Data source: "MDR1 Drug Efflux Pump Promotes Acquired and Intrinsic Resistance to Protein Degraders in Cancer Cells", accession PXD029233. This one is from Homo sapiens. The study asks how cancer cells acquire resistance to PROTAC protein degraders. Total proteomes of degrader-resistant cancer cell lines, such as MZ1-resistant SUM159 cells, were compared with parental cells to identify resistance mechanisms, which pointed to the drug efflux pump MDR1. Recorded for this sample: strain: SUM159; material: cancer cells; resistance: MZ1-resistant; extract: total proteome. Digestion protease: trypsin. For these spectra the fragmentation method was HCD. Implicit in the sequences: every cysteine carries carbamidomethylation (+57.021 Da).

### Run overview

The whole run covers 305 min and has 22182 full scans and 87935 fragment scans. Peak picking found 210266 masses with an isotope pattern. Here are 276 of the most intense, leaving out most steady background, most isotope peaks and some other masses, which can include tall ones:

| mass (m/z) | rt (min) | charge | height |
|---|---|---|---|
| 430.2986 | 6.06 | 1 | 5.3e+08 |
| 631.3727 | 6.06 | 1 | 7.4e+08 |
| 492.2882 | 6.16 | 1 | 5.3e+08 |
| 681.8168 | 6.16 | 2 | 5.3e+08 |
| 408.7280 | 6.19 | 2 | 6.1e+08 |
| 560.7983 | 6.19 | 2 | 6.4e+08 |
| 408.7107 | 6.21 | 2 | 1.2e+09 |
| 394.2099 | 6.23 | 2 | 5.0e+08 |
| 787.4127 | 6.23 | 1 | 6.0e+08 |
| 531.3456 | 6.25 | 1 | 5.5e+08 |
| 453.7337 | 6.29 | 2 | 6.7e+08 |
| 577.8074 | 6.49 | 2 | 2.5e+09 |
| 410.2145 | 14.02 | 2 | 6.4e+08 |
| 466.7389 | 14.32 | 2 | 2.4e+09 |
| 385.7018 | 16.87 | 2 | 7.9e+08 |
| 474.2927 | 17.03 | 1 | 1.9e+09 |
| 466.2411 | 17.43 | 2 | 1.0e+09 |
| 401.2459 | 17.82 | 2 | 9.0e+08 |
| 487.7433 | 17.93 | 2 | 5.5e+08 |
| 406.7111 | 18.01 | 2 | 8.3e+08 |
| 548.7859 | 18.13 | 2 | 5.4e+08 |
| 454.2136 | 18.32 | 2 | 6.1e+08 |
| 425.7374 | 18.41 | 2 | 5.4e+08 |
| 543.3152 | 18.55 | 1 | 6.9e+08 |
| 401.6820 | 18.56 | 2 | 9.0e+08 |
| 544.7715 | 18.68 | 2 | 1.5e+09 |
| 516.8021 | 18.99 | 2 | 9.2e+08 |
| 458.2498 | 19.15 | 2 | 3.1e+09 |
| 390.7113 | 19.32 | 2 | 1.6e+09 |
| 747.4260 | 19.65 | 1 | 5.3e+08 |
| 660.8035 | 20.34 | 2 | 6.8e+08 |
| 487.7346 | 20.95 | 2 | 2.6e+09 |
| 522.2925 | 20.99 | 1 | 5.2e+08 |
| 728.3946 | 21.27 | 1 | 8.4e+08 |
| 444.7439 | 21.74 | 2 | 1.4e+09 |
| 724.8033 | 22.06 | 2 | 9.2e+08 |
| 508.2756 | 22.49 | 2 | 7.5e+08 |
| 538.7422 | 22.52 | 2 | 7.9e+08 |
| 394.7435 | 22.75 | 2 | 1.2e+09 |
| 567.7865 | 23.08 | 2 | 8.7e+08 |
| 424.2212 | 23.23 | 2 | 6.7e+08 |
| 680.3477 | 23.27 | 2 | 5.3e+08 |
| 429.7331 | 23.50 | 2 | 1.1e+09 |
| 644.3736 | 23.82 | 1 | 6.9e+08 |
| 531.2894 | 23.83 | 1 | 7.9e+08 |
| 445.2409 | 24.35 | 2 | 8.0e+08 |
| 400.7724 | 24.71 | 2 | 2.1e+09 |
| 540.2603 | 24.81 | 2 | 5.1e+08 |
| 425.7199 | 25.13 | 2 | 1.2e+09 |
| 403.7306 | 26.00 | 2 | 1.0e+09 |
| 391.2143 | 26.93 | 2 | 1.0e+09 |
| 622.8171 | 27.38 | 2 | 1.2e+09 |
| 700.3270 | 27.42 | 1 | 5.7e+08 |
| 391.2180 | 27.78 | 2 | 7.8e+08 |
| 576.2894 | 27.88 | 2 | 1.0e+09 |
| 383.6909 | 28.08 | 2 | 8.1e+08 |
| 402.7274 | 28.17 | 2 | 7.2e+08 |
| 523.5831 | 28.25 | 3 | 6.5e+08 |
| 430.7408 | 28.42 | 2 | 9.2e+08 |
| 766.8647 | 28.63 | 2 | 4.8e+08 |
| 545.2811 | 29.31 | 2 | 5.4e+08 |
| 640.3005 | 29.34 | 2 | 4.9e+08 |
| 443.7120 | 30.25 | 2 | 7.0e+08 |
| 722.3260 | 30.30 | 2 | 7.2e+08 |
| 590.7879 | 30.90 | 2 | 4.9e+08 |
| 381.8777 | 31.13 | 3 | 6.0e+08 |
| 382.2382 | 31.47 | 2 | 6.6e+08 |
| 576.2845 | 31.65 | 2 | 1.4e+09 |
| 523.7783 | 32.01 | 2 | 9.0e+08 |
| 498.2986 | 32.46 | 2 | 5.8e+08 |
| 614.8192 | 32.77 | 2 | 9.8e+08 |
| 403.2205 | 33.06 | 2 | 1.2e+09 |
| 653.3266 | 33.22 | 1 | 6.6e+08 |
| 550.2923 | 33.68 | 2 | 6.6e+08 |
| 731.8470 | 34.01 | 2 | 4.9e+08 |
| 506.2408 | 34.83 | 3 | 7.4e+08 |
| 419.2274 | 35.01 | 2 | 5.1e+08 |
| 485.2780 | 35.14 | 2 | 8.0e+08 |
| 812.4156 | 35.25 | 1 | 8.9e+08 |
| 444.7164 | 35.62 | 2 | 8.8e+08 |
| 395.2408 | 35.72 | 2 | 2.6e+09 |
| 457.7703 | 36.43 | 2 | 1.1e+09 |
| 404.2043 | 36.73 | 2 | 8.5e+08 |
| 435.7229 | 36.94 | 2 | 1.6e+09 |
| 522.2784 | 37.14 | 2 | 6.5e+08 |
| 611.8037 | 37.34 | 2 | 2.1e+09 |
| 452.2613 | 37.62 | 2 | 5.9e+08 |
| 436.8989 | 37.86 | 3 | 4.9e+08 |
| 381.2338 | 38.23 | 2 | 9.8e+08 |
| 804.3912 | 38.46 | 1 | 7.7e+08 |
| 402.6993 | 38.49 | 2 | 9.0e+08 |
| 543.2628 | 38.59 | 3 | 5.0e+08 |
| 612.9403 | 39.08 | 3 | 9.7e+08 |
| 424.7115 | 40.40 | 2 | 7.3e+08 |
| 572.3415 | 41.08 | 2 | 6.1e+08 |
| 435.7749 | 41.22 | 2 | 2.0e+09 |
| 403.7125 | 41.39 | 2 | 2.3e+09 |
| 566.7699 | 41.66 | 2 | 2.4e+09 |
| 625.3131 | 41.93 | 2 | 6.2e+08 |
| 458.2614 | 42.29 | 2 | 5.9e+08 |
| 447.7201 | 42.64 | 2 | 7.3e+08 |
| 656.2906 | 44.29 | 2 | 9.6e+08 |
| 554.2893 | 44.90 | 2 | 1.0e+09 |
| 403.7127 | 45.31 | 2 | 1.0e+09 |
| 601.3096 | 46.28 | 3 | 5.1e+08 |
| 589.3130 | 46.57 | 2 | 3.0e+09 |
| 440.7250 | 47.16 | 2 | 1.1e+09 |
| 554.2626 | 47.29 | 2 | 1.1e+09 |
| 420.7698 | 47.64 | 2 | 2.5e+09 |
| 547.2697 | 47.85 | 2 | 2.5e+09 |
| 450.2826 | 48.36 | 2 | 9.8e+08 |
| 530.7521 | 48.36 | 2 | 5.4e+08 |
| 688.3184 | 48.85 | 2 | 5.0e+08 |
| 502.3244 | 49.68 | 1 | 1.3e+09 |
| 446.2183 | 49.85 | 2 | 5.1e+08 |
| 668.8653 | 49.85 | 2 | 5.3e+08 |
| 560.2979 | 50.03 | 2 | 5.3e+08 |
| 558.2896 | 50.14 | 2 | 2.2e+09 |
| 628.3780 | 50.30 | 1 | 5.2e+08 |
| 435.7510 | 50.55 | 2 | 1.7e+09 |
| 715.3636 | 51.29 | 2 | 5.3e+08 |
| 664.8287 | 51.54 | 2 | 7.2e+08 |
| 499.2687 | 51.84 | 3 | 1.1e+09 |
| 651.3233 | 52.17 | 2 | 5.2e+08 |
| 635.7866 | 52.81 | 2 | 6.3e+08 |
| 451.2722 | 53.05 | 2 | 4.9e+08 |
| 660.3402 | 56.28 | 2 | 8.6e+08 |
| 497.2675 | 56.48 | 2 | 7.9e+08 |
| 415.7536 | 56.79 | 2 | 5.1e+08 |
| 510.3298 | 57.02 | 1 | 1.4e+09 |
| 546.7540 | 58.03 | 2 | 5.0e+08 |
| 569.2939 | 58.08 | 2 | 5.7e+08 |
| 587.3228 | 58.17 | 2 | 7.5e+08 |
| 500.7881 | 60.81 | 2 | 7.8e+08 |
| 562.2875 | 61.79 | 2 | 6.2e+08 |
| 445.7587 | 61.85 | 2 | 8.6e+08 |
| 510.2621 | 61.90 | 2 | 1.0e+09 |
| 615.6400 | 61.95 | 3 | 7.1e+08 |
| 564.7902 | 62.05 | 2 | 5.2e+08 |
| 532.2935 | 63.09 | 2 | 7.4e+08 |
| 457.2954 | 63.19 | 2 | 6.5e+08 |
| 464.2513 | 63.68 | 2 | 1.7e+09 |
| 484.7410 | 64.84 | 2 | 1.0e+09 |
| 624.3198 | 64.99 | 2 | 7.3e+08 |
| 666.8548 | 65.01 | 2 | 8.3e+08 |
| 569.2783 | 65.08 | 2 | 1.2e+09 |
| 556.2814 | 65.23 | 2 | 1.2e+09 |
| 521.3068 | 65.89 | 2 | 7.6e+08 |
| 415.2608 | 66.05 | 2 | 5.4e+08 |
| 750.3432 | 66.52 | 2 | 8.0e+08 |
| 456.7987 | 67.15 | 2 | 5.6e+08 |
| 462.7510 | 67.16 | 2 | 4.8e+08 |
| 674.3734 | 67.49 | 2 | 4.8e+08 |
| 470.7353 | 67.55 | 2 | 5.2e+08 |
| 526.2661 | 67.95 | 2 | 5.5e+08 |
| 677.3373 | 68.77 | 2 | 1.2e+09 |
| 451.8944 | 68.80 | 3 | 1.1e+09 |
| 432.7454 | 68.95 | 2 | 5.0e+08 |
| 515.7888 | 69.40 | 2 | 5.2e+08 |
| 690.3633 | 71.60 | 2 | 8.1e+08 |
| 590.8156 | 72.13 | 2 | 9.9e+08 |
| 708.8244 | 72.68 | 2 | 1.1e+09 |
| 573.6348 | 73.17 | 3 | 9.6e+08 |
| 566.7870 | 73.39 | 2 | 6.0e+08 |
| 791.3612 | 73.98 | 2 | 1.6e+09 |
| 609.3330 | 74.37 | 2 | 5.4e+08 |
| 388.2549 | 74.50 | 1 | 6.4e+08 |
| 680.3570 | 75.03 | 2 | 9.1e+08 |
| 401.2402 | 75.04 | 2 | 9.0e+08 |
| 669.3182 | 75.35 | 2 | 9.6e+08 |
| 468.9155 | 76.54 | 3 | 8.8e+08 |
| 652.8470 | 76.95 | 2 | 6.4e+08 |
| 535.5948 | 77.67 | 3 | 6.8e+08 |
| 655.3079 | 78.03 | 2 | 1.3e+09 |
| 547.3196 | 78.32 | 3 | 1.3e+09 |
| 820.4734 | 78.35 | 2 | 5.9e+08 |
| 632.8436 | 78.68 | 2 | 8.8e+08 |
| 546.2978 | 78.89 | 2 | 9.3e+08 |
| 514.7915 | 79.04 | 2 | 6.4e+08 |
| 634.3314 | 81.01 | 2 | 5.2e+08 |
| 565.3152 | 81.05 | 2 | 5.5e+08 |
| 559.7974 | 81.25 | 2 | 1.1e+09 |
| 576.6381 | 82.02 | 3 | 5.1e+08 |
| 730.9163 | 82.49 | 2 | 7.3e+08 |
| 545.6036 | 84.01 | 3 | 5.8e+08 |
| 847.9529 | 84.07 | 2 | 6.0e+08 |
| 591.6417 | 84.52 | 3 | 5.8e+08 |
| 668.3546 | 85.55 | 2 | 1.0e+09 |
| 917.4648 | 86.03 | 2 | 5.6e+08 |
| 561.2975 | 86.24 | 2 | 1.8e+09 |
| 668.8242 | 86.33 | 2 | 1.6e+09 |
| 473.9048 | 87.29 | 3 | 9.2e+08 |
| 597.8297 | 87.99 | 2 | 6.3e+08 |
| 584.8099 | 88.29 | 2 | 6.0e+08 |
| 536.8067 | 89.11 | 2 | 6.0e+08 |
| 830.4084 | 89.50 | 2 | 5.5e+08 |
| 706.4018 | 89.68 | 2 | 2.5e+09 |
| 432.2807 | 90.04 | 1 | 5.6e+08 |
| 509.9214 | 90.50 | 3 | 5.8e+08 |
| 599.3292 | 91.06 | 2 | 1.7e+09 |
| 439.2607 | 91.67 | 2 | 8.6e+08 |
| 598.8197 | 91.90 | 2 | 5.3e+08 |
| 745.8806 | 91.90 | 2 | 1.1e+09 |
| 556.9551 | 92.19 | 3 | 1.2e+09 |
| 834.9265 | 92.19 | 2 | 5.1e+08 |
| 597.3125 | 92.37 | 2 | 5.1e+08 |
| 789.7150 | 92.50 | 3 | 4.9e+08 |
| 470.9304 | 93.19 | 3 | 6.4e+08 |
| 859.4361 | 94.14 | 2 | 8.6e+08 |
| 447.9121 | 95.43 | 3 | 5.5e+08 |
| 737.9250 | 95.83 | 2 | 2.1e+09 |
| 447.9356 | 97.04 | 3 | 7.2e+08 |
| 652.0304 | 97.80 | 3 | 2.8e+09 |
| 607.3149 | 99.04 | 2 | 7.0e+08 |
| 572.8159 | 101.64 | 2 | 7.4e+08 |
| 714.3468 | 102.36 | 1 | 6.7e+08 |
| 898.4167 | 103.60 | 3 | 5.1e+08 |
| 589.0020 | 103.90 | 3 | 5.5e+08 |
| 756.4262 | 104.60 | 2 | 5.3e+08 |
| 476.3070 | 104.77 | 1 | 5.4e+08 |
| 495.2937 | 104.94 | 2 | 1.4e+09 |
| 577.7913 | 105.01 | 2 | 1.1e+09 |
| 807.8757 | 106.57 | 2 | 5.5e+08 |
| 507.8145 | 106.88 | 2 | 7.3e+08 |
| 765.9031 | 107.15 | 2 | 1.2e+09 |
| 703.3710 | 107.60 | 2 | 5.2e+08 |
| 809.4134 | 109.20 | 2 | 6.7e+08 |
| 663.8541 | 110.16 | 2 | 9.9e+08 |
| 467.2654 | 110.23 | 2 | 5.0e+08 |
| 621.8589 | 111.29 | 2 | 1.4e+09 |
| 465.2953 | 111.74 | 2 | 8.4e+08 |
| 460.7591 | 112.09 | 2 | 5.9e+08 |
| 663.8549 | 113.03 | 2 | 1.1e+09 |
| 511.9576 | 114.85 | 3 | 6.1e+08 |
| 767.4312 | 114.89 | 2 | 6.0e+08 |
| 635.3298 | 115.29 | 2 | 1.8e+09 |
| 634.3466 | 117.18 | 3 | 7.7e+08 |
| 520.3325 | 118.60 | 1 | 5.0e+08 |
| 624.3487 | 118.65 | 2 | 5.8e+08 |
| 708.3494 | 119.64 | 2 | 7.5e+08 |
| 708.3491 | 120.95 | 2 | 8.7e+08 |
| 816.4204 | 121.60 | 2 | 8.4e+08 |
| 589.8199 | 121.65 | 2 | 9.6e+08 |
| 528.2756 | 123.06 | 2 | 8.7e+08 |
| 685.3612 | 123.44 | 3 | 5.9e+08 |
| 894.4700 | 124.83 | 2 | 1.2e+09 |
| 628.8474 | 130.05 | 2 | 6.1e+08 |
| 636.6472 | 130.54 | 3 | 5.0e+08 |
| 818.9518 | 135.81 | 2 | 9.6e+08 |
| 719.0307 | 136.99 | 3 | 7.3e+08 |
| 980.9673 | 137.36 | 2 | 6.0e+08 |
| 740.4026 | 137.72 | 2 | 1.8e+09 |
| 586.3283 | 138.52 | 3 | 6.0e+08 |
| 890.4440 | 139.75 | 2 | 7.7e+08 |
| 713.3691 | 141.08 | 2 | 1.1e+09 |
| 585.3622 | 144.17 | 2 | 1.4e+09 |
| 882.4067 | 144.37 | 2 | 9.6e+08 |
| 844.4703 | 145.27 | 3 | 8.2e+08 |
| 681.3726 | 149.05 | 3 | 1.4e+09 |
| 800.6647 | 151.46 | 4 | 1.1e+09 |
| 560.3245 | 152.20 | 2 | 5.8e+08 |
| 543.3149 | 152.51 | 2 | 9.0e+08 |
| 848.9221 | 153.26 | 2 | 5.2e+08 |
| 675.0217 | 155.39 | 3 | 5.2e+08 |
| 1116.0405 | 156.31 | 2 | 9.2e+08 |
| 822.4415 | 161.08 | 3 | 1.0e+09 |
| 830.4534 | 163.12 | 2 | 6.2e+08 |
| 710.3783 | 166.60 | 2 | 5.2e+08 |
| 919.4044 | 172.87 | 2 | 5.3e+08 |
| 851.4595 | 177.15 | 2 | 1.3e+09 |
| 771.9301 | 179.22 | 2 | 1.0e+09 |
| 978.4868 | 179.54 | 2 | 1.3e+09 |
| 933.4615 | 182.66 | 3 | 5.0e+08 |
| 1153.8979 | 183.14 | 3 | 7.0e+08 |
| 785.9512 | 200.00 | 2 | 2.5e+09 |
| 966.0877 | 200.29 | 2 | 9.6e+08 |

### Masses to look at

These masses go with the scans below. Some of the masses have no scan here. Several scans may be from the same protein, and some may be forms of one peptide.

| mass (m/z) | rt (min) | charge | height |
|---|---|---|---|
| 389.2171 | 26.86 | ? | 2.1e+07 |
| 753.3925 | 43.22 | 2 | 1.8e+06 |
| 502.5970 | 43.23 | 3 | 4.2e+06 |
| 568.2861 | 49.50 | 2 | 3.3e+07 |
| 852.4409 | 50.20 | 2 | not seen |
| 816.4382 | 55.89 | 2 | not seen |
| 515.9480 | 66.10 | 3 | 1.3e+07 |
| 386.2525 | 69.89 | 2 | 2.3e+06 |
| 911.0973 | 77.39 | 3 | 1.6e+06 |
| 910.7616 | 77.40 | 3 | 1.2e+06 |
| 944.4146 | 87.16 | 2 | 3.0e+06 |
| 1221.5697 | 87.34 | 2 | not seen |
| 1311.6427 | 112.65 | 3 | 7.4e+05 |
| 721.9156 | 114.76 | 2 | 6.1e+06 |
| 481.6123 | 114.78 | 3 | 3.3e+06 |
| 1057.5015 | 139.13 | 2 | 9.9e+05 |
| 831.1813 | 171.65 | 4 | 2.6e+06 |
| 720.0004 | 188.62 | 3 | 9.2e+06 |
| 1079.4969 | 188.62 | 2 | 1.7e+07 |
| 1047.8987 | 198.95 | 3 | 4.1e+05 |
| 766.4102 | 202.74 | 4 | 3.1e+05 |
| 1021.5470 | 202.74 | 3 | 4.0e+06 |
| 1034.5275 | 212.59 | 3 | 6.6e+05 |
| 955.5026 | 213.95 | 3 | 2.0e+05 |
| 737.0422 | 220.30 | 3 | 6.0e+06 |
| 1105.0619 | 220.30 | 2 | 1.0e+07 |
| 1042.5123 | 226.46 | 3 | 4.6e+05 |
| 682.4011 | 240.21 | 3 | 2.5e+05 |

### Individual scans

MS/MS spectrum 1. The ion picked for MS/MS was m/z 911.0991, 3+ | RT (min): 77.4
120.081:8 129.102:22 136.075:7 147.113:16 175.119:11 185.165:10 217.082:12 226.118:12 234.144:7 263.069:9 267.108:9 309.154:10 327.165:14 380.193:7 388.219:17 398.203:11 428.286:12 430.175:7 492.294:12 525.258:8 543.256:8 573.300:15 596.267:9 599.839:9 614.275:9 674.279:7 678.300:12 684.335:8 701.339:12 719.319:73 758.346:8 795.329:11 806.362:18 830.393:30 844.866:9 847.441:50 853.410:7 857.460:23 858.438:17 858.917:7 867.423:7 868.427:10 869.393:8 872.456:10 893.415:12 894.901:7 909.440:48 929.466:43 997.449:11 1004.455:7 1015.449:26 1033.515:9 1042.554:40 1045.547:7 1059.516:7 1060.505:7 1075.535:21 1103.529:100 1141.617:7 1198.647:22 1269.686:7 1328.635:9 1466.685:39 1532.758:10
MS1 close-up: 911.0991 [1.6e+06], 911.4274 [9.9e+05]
Marked peaks:
147.113  y1
234.144  y2
388.219  y4
573.300  y6
830.393  y8
929.466  y9
1042.554  y10
1141.617  y11
1198.647  y12
1269.686  y13
267.108  b2
430.175  b3
543.256  b4
758.346  b7
1015.449  b9
614.275  b11^2+
795.329  b15^2+
844.866  b16^2+
129.102  y1-18
684.335  y7-17
997.449  b9-18
136.075  imm Y
Candidates:
  EHYLSGAQEPDSM(+15.99)AGVIVEQGQGPSK selected as M+1 (high)
Source protein: Plexin-A3 (PLXNA3, P51805)

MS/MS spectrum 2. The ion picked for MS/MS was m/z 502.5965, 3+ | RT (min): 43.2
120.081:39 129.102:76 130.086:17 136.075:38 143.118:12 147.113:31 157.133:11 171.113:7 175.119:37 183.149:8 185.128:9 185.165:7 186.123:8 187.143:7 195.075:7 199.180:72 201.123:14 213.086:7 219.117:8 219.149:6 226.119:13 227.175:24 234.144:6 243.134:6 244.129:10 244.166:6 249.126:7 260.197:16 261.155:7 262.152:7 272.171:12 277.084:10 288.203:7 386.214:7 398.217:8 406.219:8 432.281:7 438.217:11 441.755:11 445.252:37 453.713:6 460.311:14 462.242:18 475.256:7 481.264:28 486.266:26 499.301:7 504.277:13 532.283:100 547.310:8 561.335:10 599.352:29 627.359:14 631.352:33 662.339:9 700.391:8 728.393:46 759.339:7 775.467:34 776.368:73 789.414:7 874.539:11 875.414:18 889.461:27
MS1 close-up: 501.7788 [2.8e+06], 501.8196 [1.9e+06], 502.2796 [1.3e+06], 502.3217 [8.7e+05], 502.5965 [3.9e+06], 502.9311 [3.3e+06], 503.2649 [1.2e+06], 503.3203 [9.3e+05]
Marked peaks:
175.119  y1
445.252  y4
532.283  y5
631.352  y6
486.266  b4
599.352  b5
728.393  b6
438.217  b7^2+
481.264  parent-64^3+
226.119  int VSG-18
244.129  int VSG
Candidates:
  LRSELEM(+15.99)VSGNVR (high)
Source protein: Target of Myb1 membrane trafficking protein (TOM1, O60784)

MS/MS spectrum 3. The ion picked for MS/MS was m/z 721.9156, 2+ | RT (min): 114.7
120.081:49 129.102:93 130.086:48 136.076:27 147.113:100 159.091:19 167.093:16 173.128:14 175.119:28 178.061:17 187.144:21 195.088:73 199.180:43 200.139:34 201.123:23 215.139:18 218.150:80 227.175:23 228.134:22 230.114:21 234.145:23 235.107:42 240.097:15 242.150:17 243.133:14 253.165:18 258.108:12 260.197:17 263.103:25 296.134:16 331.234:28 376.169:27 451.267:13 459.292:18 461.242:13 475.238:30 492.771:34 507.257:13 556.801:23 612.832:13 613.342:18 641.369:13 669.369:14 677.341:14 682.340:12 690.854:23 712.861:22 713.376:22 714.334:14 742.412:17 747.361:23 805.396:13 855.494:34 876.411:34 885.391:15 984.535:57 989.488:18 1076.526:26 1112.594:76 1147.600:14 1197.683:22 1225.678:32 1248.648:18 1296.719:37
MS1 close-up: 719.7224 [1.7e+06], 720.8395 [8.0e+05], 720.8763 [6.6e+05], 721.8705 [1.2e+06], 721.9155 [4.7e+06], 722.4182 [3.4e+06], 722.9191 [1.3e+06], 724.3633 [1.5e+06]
Marked peaks:
147.113  y1
218.150  y2
331.234  y3
459.292  y4
742.412  b6
855.494  b7
984.535  b8
492.771  b8^2+
1112.594  b9
556.801  b9^2+
1225.678  b10
613.342  b10^2+
1296.719  b11
129.102  y1-18
130.086  y1-17
200.139  y2-18
201.123  y2-17
253.165  b2-17
1197.683  a10
Candidates:
  IRLEETLEQLAK (high)
Source protein: Oxysterol-binding protein 1 (OSBP, P22059)

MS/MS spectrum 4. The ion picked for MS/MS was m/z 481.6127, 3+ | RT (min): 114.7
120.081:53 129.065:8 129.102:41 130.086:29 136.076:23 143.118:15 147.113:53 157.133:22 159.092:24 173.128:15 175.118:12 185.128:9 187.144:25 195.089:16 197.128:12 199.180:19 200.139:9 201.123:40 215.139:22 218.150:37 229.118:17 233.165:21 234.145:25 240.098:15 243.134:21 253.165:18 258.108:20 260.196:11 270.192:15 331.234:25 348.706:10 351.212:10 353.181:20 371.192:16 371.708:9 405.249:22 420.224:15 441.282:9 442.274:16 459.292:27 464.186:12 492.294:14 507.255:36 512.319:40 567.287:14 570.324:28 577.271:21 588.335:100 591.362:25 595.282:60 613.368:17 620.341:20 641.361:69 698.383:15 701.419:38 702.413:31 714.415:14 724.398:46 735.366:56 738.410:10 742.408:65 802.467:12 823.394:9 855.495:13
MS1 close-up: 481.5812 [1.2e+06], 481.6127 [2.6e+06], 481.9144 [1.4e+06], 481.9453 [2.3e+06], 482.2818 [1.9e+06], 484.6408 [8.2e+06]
The same neutral mass as scan 3, in a different charge state and at about the same time. Recurring here: that scan's b6, b7, y1, y2, y3 and y4.
Marked peaks:
147.113  y1
218.150  y2
331.234  y3
459.292  y4
588.335  y5
701.419  y6
351.212  y6^2+
802.467  y7
270.192  b2
512.319  b4
641.361  b5
742.408  b6
371.708  b6^2+
855.495  b7
129.102  y1-18
130.086  y1-17
200.139  y2-18
201.123  y2-17
441.282  y4-18
570.324  y5-18
253.165  b2-17
724.398  b6-18
613.368  a5
714.415  a6
157.133  int LA-28
185.128  int LA
187.144  int TL-28
197.128  int TL-18
215.139  int TL
240.098  int EQ-18
243.134  int LE
258.108  int EQ
353.181  int LEQ-18
371.192  int LEQ
Candidates:
  IRLEETLEQLAK (high)
Source protein: Oxysterol-binding protein 1 (OSBP, P22059)
Apparently also in the isolation window: GHTADLLDLSWSK [z=3] - b2 195.089, y2 234.145, y3 420.224, y4 507.255, b6 595.282, y5 620.341, y6 735.366, b8 823.394

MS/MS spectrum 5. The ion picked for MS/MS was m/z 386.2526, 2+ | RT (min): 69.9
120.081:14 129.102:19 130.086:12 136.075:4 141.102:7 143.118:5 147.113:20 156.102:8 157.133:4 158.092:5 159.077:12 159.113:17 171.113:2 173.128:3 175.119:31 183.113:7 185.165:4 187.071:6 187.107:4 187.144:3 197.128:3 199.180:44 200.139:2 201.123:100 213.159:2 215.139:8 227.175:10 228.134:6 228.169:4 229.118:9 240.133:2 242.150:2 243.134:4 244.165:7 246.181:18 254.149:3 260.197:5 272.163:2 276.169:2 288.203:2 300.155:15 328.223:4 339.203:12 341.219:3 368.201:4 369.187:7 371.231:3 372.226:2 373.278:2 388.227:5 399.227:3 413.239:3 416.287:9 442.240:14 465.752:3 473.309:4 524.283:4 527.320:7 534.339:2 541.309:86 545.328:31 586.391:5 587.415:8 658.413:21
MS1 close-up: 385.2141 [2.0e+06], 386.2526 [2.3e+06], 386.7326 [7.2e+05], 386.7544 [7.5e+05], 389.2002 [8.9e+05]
Marked peaks:
147.113  y1
246.181  y2
416.287  y4
545.328  y5
658.413  y6
227.175  b2
413.239  b4
129.102  y1-18
130.086  y1-17
228.169  y2-18
527.320  y5-18
199.180  a2
328.223  a3
300.155  int LEG
Candidates:
  LLEGIVK (high)
Source protein: Nucleoporin NUP42 (NUP42, O15504)

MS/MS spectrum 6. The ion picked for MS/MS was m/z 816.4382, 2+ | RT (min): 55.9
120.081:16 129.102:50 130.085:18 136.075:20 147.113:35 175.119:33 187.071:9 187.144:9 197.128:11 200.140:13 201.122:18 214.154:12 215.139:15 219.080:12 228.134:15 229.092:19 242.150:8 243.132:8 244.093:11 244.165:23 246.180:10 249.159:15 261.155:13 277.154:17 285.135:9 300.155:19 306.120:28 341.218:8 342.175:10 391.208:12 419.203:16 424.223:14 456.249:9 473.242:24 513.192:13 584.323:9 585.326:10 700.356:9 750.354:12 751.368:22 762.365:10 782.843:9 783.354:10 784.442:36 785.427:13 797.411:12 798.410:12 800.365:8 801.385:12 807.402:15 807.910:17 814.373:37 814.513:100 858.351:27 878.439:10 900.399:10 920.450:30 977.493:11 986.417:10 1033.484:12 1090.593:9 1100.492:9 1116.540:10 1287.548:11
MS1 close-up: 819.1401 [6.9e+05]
Marked peaks:
147.113  y1
246.180  y2
878.439  y7
977.493  y8
1090.593  y9
200.140  b2
129.102  y1-18
130.085  y1-17
784.442  parent-64^2+
807.910  parent-17^2+
Candidates:
  KAQDVLVQEM(+15.99)EVVK (fairly high)
Source protein: Cell division cycle 5-like protein (CDC5L, Q99459)

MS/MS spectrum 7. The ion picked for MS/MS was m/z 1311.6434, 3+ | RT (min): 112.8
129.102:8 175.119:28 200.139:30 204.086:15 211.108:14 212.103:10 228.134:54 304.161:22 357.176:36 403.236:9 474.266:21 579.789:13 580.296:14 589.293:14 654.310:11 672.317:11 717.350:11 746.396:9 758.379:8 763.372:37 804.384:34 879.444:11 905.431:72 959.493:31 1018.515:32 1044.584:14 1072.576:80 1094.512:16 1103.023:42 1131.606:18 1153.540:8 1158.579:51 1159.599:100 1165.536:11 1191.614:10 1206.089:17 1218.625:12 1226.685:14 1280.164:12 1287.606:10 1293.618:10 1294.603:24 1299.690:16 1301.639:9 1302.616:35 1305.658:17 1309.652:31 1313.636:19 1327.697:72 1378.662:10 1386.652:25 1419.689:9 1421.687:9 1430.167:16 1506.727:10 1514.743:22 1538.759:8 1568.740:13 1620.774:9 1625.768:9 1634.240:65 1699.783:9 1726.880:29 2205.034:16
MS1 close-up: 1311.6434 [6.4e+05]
Marked peaks:
175.119  y1
304.161  y2
474.266  y4
589.293  y5
717.350  y6
804.384  y7
905.431  y8
1018.515  y9
1131.606  y10
1218.625  y11
1305.658  y12
1419.689  y13
1506.727  y14
1620.774  y15
2205.034  y21
1103.023  y21^2+
1153.540  y22^2+
1302.616  y25^2+
1386.652  y27^2+
1430.167  y28^2+
763.372  b7
959.493  b9
1072.576  b10
1159.599  b11
1327.697  b13
1726.880  b17
1313.636  b26^2+
1094.512  y21-17^2+
1044.584  a10
212.103  int PN
357.176  int STPA
Candidates:
  RPSFSSTPVISPAPNSTPANSNTNSNSSLITSQDAVER selected as M+2 (high)
Source protein: Protein strawberry notch homolog 1 (SBNO1, A3KN83)

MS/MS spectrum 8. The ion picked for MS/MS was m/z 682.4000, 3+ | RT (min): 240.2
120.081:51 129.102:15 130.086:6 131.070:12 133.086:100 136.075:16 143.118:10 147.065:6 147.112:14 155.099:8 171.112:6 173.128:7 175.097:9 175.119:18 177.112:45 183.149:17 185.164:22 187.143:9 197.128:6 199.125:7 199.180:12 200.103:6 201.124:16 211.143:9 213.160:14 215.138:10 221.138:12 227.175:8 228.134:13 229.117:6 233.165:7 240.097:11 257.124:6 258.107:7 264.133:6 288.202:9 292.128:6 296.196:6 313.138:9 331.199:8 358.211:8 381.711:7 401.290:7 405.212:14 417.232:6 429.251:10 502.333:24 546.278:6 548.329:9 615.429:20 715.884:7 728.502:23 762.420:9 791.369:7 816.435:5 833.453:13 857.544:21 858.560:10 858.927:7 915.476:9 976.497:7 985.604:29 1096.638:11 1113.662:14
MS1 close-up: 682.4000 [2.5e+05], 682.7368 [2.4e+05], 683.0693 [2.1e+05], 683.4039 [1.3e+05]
Marked peaks:
175.119  y1
288.202  y2
401.290  y3
502.333  y4
728.502  y6
857.544  y7
985.604  y8
1113.662  y9
292.128  b2
405.212  b3
762.420  b6
833.453  b7
1096.638  y9-17
548.329  y9-18^2+
816.435  b7-17
264.133  a2
358.211  int PIF
429.251  int PIFA
120.081  imm F
136.075  imm Y
Candidates:
  QYLPIFAVQQELLTIIR (high)
Source protein: Pre-mRNA-splicing factor ATP-dependent RNA helicase PRP16 (DHX38, Q92620)

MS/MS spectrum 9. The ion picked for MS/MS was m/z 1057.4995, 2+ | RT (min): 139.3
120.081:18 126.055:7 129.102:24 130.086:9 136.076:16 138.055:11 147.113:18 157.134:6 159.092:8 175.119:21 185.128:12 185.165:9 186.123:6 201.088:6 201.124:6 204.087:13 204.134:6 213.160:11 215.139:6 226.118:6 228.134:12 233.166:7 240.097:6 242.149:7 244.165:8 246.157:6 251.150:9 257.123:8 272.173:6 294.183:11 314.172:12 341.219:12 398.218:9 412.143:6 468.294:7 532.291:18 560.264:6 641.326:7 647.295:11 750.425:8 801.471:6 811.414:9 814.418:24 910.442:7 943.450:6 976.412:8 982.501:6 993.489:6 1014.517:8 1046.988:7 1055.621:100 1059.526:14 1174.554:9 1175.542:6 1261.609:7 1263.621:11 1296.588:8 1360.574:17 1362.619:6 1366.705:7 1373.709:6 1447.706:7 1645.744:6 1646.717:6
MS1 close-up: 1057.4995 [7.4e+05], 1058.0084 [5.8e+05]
Marked peaks:
147.113  y1
294.183  y2
814.418  y6
943.450  y7
1360.574  y11
1645.744  y14
213.160  b2
341.219  b3
641.326  b6
129.102  y1-18
130.086  y1-17
1296.588  y11-64
185.165  a2
120.081  imm F
136.076  imm Y
Candidates:
  VLQQGDIGECAEPYM(+15.99)IFK (high)
Source protein: Dedicator of cytokinesis protein 7 (DOCK7, Q96N67)

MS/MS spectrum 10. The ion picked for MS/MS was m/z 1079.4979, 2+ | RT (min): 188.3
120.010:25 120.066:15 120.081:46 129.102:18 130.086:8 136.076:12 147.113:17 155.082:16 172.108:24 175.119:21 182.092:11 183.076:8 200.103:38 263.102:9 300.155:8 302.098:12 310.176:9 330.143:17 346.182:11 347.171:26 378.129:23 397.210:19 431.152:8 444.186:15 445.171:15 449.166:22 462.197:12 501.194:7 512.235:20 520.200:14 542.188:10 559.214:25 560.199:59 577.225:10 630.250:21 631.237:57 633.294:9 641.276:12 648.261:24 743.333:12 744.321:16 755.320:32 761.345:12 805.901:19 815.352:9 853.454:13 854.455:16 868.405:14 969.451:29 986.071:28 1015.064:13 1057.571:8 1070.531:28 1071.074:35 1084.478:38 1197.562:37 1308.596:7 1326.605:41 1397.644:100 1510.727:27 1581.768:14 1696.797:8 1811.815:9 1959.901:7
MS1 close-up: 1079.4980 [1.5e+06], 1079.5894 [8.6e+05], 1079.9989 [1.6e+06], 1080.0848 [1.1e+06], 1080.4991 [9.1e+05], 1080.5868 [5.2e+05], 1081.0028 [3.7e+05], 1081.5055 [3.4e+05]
Marked peaks:
147.113  y1
310.176  y2
397.210  y3
512.235  y4
641.276  y5
755.320  y6
868.405  y7
969.451  y8
1084.478  y9
1197.562  y10
1326.605  y11
1397.644  y12
1510.727  y13
1581.768  y14
1696.797  y15
1811.815  y16
200.103  b2
347.171  b3
462.197  b4
577.225  b5
648.261  b6
761.345  b7
129.102  y1-18
130.086  y1-17
1308.596  y11-18
182.092  b2-18
183.076  b2-17
330.143  b3-17
444.186  b4-18
445.171  b4-17
559.214  b5-18
560.199  b5-17
630.250  b6-18
631.237  b6-17
743.333  b7-18
744.321  b7-17
815.352  b8-17
172.108  a2
263.102  int FD
300.155  int DAI
302.098  int DDA
378.129  int FDD
449.166  int AFDD
120.081  imm F
136.076  imm Y
Candidates:
  QAFDDAIAELDTLNEDSYK (high)
Source protein: 14-3-3 protein eta (YWHAH, Q04917)

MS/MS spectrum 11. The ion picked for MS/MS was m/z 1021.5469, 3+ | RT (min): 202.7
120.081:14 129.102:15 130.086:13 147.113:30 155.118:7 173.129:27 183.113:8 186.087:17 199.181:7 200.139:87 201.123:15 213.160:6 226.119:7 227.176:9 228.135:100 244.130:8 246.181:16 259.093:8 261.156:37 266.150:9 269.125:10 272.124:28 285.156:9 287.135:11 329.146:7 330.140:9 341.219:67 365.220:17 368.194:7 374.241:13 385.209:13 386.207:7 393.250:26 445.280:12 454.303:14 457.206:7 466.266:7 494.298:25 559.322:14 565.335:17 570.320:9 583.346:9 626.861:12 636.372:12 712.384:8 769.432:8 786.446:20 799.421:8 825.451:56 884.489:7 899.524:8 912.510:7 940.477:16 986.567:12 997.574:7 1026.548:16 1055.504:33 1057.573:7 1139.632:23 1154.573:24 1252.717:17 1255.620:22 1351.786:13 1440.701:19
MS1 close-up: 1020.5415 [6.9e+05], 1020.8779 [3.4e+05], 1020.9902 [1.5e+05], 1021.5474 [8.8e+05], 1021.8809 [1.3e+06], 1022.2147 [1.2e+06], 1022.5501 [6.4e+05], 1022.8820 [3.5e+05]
Marked peaks:
147.113  y1
246.181  y2
393.250  y3
494.298  y4
565.335  y5
825.451  y7
940.477  y8
1055.504  y9
1154.573  y10
1255.620  y11
1440.701  y13
228.135  b2
341.219  b3
454.303  b4
583.346  b5
712.384  b6
1026.548  b9
1139.632  b10
570.320  b10^2+
1252.717  b11
626.861  b11^2+
1351.786  b12
129.102  y1-18
130.086  y1-17
200.139  a2
173.129  int TV-28
183.113  int TV-18
186.087  int GQ
199.181  int II-28
201.123  int TV
213.160  int LV
227.176  int II
259.093  int EE
269.125  int GQT-18
272.124  int VGD
285.156  int VGQ
287.135  int GQT
329.146  int GDVG
385.209  int LVGD
120.081  imm F
Candidates:
  NIILEEGKEILVGDVGQTVDDPYATFVK (fairly high)
Source protein: Cofilin-1 (CFL1, P23528)

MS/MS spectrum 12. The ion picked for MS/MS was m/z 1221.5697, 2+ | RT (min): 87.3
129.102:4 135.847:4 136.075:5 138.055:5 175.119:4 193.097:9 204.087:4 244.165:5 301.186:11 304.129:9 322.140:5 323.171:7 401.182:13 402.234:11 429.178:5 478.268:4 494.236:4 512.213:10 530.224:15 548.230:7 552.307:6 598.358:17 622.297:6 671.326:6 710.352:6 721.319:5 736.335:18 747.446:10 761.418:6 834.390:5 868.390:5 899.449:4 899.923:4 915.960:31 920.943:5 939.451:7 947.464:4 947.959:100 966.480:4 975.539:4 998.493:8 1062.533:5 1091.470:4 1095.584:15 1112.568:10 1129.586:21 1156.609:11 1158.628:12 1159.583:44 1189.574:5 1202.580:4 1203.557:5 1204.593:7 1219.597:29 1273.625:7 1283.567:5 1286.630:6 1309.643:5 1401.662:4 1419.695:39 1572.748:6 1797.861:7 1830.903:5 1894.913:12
Marked peaks:
244.165  y2
301.186  y3
402.234  y4
598.358  y6
761.418  y7
1062.533  y10
1159.583  y11
1273.625  y12
1572.748  y15
1797.861  y18
1894.913  y19
947.959  y19^2+
998.493  y20^2+
548.230  b5
1283.567  b13
129.102  y1-18
947.464  y9-18
1095.584  y11-64
1830.903  y19-64
915.960  y19-64^2+
939.451  y19-17^2+
966.480  y20-64^2+
429.178  b4-18
530.224  b5-18
1189.574  parent-64^2+
304.129  int GYT-18
322.140  int GYT
323.171  int PPGA
494.236  int PPGAGN
136.075  imm Y
Candidates:
  EPGYTPPGAGNQNPPGM(+15.99)YPVTGPK (high)
Source protein: Lipoma-preferred partner (LPP, Q93052)

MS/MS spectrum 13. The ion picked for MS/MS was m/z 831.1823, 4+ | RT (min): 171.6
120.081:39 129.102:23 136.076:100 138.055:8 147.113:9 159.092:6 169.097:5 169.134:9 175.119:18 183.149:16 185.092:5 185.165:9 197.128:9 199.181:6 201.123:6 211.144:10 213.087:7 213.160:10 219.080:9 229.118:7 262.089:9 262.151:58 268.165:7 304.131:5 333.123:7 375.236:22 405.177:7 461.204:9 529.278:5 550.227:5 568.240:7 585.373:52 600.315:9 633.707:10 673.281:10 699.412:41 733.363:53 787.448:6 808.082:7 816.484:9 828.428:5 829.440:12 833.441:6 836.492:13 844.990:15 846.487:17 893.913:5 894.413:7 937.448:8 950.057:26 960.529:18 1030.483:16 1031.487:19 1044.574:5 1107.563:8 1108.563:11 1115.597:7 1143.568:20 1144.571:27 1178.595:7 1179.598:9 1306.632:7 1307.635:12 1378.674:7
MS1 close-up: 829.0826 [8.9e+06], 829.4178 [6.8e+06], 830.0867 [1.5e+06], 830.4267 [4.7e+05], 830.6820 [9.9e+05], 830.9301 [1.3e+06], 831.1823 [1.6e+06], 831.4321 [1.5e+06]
Marked peaks:
147.113  y1
836.492  y8
816.484  y16^2+
844.990  y17^2+
950.057  y19^2+
633.707  y19^3+
129.102  y1-18
304.131  b3-18
405.177  b4-18
568.240  b5-18
268.165  int PLG
461.204  int PSFE
673.281  int PDPSFE
120.081  imm F
136.076  imm Y
Candidates:
  SSFTYYPDPSFEPLGPSGVLDVKPGSHVVLK selected as M+2 (low)
Source protein: Plexin-A3 (PLXNA3, P51805), if the peptide is right

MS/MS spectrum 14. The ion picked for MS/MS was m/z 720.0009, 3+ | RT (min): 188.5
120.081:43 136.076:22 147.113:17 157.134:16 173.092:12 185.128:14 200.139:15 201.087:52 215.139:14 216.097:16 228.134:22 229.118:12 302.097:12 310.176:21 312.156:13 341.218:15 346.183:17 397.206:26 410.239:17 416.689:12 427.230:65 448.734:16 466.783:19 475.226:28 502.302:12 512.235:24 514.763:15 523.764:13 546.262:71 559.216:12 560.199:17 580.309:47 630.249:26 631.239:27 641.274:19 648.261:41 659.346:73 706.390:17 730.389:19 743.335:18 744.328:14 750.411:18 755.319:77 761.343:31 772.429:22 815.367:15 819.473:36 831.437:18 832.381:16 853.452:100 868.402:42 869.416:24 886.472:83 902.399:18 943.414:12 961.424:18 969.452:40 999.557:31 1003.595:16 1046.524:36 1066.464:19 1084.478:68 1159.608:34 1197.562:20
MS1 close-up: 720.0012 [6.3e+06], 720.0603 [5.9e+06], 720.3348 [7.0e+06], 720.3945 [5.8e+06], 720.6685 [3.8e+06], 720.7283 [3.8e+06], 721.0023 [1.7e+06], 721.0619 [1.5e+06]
Same neutral mass as scan 10, in a different charge state and at about the same time. Recurring here: scan 10's y3, y4, y5, y6, y7, y8, y9 and y10.
Marked peaks:
147.113  y1
310.176  y2
397.206  y3
512.235  y4
641.274  y5
755.319  y6
868.402  y7
969.452  y8
1084.478  y9
1197.562  y10
648.261  b6
761.343  b7
832.381  b8
961.424  b9
1066.464  y9-18
559.216  b5-18
560.199  b5-17
630.249  b6-18
631.239  b6-17
743.335  b7-18
943.414  b9-18
302.097  int DDA
120.081  imm F
136.076  imm Y
Candidates:
  QAFDDAIAELDTLNEDSYK (high)
Source protein: 14-3-3 protein eta (YWHAH, Q04917)
Apparently also in the isolation window: ERFSPLTTNLINLLAENGR [z=3] - y3 346.183, y4 475.226, y5 546.262, y6 659.346, b6 730.389, y7 772.429, b7 831.437, y8 886.472, y9 999.557, b9 1046.524, b10 1159.608

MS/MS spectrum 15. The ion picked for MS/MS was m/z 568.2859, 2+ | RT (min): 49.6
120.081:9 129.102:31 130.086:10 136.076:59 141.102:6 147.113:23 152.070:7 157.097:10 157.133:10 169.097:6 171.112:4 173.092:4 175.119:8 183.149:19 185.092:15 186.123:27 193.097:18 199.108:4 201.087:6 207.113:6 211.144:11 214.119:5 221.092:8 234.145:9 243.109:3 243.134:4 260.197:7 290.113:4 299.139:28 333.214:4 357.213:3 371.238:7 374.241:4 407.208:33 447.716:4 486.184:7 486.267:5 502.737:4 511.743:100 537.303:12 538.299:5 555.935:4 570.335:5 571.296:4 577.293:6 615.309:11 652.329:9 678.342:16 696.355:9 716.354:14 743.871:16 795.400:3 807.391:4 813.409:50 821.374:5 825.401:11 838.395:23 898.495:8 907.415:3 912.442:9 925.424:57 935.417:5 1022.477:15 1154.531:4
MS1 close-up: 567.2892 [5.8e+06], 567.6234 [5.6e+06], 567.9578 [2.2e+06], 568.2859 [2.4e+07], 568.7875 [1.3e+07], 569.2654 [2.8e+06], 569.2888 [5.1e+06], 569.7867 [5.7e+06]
Marked peaks:
147.113  y1
260.197  y2
374.241  y3
537.303  y4
652.329  y5
838.395  y7
925.424  y8
1022.477  y9
511.743  y9^2+
211.144  b2
129.102  y1-18
130.086  y1-17
357.213  y3-17
821.374  y7-17
907.415  y8-18
502.737  y9-18^2+
183.149  a2
157.097  int PS-28
185.092  int PS
486.184  int PSGED
136.076  imm Y
Candidates:
  LPSGEDYNLK (high)
Source protein: Protein SGT1 homolog (SUGT1, Q9Y2Z0)

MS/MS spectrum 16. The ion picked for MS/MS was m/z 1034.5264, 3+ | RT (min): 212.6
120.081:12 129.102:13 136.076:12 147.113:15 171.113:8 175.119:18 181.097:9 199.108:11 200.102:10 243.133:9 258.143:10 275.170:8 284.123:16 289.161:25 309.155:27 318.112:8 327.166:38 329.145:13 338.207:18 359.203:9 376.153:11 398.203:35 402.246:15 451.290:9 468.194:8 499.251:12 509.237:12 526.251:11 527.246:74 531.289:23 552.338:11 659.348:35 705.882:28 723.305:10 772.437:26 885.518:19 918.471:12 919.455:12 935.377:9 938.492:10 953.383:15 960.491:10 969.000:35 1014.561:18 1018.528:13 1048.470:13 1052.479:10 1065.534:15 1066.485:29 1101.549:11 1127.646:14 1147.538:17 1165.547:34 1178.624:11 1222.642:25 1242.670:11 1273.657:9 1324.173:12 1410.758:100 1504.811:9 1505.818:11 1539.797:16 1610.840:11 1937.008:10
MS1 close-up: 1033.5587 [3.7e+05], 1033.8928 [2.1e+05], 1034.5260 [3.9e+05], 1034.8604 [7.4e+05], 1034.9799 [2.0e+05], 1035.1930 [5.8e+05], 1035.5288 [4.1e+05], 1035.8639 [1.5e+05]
Marked peaks:
175.119  y1
289.161  y2
402.246  y3
531.289  y4
659.348  y5
772.437  y6
885.518  y7
1014.561  y8
1127.646  y9
1242.670  y10
1410.758  y12
705.882  y12^2+
1539.797  y13
1610.840  y14
1937.008  y17
969.000  y17^2+
1018.528  y18^2+
723.305  b6
953.383  b8
1066.485  b9
1165.547  b10
960.491  y17-17^2+
935.377  b8-18
1048.470  b9-18
1101.549  b10-64
1147.538  b10-18
171.113  int PT-28
181.097  int PT-18
199.108  int PT
200.102  int QA
243.133  int EL
284.123  int PAD
309.155  int PTQ-18
327.166  int PTQ
329.145  int QAE
398.203  int PTQA
526.251  int PADLE
527.246  int PTQAE
Candidates:
  VM(+15.99)SEM(+15.99)LTELVPTQAEPADLELLQELNR (fairly high)
Source protein: Target of Myb1 membrane trafficking protein (TOM1, O60784)

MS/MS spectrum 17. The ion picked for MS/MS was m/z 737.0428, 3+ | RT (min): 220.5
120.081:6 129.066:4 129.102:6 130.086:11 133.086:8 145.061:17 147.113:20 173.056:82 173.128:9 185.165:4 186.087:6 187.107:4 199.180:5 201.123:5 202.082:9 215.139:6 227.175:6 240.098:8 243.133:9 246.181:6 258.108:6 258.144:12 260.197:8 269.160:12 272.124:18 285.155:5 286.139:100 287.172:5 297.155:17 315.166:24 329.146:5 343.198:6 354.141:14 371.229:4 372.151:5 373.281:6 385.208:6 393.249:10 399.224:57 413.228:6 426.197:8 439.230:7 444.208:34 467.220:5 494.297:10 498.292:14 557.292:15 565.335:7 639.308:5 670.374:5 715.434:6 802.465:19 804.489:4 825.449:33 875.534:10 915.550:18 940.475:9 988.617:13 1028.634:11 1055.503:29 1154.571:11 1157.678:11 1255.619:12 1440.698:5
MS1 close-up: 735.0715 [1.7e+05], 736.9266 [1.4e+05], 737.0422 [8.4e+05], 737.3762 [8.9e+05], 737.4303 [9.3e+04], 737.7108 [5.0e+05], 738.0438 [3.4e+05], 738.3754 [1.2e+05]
Relative to scan 11, the neutral mass is about 853.51 Da lighter. Recurring here: that scan's y4, y5, y7, y8, y9, y10, y11 and y13.
Marked peaks:
147.113  y1
246.181  y2
393.249  y3
494.297  y4
565.335  y5
825.449  y7
413.228  y7^2+
940.475  y8
1055.503  y9
1154.571  y10
1255.619  y11
1440.698  y13
173.056  b1
286.139  b2
399.224  b3
498.292  b4
129.102  y1-18
130.086  y1-17
145.061  a1
258.144  a2
371.229  a3
173.128  int TV-28
186.087  int GQ
199.180  int IL-28
201.123  int TV
227.175  int IL
272.124  int VGD
285.155  int VGQ
329.146  int GDVG
385.208  int LVGD
444.208  int QTVD
120.081  imm F
Candidates:
  (+43.01)-EILVGDVGQTVDDPYATFVK (fairly high)
Source protein: Cofilin-1 (CFL1, P23528)

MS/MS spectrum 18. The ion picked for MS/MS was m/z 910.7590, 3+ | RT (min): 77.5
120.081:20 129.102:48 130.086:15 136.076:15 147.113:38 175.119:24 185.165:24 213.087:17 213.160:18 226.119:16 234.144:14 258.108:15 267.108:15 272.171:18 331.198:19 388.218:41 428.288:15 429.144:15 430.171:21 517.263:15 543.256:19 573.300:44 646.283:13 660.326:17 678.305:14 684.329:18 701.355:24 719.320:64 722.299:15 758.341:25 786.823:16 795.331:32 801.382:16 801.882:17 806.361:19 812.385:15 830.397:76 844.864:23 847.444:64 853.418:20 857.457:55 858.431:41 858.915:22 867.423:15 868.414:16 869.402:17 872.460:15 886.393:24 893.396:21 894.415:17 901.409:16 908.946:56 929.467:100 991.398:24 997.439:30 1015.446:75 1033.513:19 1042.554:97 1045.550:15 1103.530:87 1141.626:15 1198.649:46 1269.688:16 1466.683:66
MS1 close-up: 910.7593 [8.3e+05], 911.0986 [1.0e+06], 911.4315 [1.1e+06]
Marked peaks:
147.113  y1
234.144  y2
331.198  y3
388.218  y4
573.300  y6
701.355  y7
830.397  y8
929.467  y9
1042.554  y10
1141.626  y11
1198.649  y12
1269.688  y13
267.108  b2
430.171  b3
543.256  b4
758.341  b7
886.393  b8
1015.446  b9
795.331  b15^2+
844.864  b16^2+
901.409  b17^2+
129.102  y1-18
130.086  y1-17
684.329  y7-17
812.385  y8-18
801.382  y16-17^2+
997.439  b9-18
722.299  b13-18^2+
786.823  b15-17^2+
185.165  int VI-28
213.087  int PD
213.160  int VI
258.108  int QE
136.076  imm Y
801.882  y16-17^2+ 13C
Candidates:
  EHYLSGAQEPDSM(+15.99)AGVIVEQGQGPSK (high)
Source protein: Plexin-A3 (PLXNA3, P51805)

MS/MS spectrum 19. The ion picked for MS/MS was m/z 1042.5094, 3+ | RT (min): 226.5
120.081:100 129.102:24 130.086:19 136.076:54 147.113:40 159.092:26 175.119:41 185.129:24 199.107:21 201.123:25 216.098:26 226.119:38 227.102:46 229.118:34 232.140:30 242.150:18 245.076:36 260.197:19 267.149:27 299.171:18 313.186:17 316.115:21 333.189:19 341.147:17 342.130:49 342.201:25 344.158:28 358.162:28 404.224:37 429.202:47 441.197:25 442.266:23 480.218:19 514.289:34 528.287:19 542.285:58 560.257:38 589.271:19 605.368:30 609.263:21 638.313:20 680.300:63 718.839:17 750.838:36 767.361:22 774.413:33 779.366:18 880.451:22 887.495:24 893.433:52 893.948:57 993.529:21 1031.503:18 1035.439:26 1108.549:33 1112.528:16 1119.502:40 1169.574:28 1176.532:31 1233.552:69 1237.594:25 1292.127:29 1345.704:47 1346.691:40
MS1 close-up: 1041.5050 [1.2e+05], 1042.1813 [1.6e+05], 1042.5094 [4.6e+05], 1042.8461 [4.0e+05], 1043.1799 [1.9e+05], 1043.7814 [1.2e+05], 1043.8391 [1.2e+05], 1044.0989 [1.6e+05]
Marked peaks:
175.119  y1
232.140  y2
333.189  y3
480.218  y4
609.263  y5
680.300  y6
779.366  y7
1119.502  y10
560.257  y10^2+
1176.532  y11
1233.552  y12
1292.127  y24^2+
185.129  b2
429.202  b4
542.285  b5
1112.528  y11-64
514.289  a5
316.115  int AED
341.147  int PEN
342.201  int LID
358.162  int EDL
638.313  int PPNTLD
Candidates:
  LAEDLPPNTLDELIDELGGPENVAEM(+15.99)TGR selected as M+1 (fairly high)
Source protein: Protein strawberry notch homolog 1 (SBNO1, A3KN83)

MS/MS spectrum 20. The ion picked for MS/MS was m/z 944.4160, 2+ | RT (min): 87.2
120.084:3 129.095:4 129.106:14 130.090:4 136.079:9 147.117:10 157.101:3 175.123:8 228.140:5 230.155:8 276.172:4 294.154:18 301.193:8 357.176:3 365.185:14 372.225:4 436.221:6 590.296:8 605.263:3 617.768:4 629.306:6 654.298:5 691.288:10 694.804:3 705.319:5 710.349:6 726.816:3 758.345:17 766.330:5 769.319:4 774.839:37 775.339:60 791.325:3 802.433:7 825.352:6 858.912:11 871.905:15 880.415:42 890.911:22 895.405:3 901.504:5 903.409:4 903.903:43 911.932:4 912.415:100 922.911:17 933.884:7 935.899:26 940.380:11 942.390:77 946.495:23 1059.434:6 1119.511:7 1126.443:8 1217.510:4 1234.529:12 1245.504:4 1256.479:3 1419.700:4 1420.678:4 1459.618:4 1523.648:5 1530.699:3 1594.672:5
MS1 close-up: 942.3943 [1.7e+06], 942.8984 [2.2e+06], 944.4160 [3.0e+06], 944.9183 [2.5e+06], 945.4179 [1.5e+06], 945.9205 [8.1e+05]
Marked peaks:
294.154  y2
365.185  y3
654.298  y6
769.319  y7
766.330  y13^2+
357.176  b3
1119.511  b9
1234.529  b10
617.768  b10^2+
1523.648  b13
1594.672  b14
590.296  y6-64
705.319  y7-64
1217.510  b10-17
912.415  parent-64^2+
935.899  parent-17^2+
Candidates:
  (+43.01)-LAEQAERYDDMASAM(+15.99)K (very low)
Source protein: 14-3-3 protein eta (YWHAH, Q04917), if the peptide is right

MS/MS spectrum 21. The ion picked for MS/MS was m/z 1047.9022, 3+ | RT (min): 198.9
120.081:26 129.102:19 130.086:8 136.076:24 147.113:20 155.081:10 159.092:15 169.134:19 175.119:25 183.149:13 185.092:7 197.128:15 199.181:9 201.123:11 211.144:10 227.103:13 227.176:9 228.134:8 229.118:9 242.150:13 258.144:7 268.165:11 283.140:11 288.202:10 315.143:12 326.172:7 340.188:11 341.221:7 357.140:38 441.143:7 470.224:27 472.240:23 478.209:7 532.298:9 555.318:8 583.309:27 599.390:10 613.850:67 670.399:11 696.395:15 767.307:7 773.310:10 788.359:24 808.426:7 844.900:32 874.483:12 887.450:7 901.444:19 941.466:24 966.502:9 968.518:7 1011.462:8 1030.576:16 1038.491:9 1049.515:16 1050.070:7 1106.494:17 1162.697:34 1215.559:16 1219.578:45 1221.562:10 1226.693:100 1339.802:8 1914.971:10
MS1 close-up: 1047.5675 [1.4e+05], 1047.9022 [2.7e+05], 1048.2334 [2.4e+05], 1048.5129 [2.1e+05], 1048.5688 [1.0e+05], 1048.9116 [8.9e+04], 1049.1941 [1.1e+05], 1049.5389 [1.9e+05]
Marked peaks:
175.119  y1
288.202  y2
599.390  y5
874.483  y7
1030.576  y9
1226.693  y11
613.850  y11^2+
670.399  y12^2+
1106.494  b10
1219.578  b11
788.359  b15^2+
844.900  b16^2+
901.444  b17^2+
1914.971  b18
1162.697  y11-64
340.188  int PEI
357.140  int PSGD
470.224  int PSGDL
583.309  int PSGDLL
Candidates:
  VHSPEGCPEILPSGDLLIPVGVM(+15.99)QPLTLR selected as M+1 (fairly high)
Source protein: Plexin-A3 (PLXNA3, P51805)

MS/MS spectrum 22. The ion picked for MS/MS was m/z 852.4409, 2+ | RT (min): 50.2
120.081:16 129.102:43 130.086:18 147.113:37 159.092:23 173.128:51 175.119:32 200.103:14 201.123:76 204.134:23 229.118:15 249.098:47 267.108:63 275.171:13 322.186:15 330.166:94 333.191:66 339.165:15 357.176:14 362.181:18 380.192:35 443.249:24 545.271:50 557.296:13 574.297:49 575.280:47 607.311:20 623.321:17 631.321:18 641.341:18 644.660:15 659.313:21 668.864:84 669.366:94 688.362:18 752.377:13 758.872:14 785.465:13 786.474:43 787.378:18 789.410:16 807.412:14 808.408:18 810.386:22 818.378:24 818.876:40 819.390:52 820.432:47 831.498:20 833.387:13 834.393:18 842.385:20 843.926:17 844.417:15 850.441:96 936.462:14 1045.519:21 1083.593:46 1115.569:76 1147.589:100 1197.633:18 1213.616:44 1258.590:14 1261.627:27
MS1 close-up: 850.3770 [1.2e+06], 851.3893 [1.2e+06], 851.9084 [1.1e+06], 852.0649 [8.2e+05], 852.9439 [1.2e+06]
Marked peaks:
147.113  y1
1147.589  y10
574.297  y10^2+
1261.627  y11
631.321  y11^2+
752.377  y13^2+
201.123  b2
330.166  b3
443.249  b4
557.296  b5
129.102  y1-18
130.086  y1-17
1083.593  y10-64
1197.633  y11-64
173.128  a2
843.926  parent-17^2+
339.165  int ELN-18
357.176  int ELN
Candidates:
  SLELNPNNSTAM(+15.99)LRK (fairly high)
Source protein: Protein SGT1 homolog (SUGT1, Q9Y2Z0)

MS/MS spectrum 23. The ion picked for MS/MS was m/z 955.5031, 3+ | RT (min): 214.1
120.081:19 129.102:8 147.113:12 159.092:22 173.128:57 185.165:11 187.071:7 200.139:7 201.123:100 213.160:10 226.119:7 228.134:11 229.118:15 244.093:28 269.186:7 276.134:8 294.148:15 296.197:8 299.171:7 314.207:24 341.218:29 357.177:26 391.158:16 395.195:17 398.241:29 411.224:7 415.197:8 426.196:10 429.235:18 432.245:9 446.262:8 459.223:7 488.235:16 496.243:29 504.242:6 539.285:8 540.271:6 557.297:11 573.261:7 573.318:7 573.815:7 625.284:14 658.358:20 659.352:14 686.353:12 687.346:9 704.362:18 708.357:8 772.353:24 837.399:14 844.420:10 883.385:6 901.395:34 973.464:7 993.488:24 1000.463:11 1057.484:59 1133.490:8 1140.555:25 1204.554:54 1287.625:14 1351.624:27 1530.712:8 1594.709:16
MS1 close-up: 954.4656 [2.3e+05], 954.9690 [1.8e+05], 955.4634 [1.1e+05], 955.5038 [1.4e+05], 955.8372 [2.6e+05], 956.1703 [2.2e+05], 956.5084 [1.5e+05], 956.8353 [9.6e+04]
Marked peaks:
147.113  y1
488.235  y4
213.160  b2
341.218  b3
129.102  y1-18
185.165  a2
Candidates:
  IVQVAQAM(+15.99)SLTEDVLAAALADHLPEDK (low)
Source protein: GPI-anchor transamidase component PIGS (PIGS, Q96S52), if the peptide is right
Apparently also in the isolation window: SLIDQFFGVEFETTM(+15.99)K [z=2] - b2 201.123, y2 294.148, b3 314.207, y3 395.195, b4 429.235, y4 496.243, b5 557.297, y5 625.284, b6 704.362, y6 772.353, y7 901.395, y8 1000.463, y9 1057.484, y10 1204.554, y11 1351.624, y13 1594.709

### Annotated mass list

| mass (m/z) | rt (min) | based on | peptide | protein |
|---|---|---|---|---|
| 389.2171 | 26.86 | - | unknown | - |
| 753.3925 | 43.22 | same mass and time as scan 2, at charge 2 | LRSELEM(+15.99)VSGNVR | TOM1 |
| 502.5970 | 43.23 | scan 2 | LRSELEM(+15.99)VSGNVR | TOM1 |
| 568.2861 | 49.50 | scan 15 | LPSGEDYNLK | SUGT1 |
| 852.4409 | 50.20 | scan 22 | SLELNPNNSTAM(+15.99)LRK | SUGT1 |
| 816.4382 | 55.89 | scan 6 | KAQDVLVQEM(+15.99)EVVK | CDC5L |
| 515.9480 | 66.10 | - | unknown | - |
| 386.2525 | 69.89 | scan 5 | LLEGIVK | NUP42 |
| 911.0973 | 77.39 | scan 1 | EHYLSGAQEPDSM(+15.99)AGVIVEQGQGPSK selected as M+1 | PLXNA3 |
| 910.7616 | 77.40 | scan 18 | EHYLSGAQEPDSM(+15.99)AGVIVEQGQGPSK | PLXNA3 |
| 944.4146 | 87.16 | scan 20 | (+43.01)-LAEQAERYDDMASAM(+15.99)K (only a guess) | YWHAH, if the peptide is right |
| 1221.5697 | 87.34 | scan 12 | EPGYTPPGAGNQNPPGM(+15.99)YPVTGPK | LPP |
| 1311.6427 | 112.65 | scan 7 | RPSFSSTPVISPAPNSTPANSNTNSNSSLITSQDAVER selected as M+2 | SBNO1 |
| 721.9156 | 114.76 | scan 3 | IRLEETLEQLAK | OSBP |
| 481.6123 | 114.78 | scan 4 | IRLEETLEQLAK | OSBP |
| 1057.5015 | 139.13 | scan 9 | VLQQGDIGECAEPYM(+15.99)IFK | DOCK7 |
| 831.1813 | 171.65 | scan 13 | SSFTYYPDPSFEPLGPSGVLDVKPGSHVVLK selected as M+2 (uncertain) | PLXNA3, if the peptide is right |
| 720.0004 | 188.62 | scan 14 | QAFDDAIAELDTLNEDSYK | YWHAH |
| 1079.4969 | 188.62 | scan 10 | QAFDDAIAELDTLNEDSYK | YWHAH |
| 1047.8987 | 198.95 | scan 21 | VHSPEGCPEILPSGDLLIPVGVM(+15.99)QPLTLR selected as M+1 | PLXNA3 |
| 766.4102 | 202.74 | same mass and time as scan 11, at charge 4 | NIILEEGKEILVGDVGQTVDDPYATFVK | CFL1 |
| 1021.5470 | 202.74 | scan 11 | NIILEEGKEILVGDVGQTVDDPYATFVK | CFL1 |
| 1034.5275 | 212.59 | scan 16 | VM(+15.99)SEM(+15.99)LTELVPTQAEPADLELLQELNR | TOM1 |
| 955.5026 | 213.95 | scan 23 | IVQVAQAM(+15.99)SLTEDVLAAALADHLPEDK (uncertain) | PIGS, if the peptide is right |
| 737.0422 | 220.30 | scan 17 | (+43.01)-EILVGDVGQTVDDPYATFVK | CFL1 |
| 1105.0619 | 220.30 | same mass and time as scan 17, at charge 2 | (+43.01)-EILVGDVGQTVDDPYATFVK | CFL1 |
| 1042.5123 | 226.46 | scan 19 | LAEDLPPNTLDELIDELGGPENVAEM(+15.99)TGR selected as M+1 | SBNO1 |
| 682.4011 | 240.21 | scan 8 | QYLPIFAVQQELLTIIR | DHX38 |

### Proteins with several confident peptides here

- Scans 1, 18 and 21: 2 peptides of Plexin-A3 (PLXNA3, P51805). These scans cover residues 139-164 and 677-705 of its 1871 residues. Scan 13 may belong here too.
- Scans 2 and 16: 2 peptides of Target of Myb1 membrane trafficking protein (TOM1, O60784). These scans cover residues 220-259 of its 492 residues.
- Scans 7 and 19: 2 peptides of Protein strawberry notch homolog 1 (SBNO1, A3KN83). These scans cover residues 813-850 and 865-893 of its 1393 residues.
- Scans 11 and 17: 2 peptides of Cofilin-1 (CFL1, P23528). These scans cover residues 46-73 of its 166 residues.
- Scans 15 and 22: 2 peptides of Protein SGT1 homolog (SUGT1, Q9Y2Z0). These scans cover residues 71-85 and 212-221 of its 365 residues.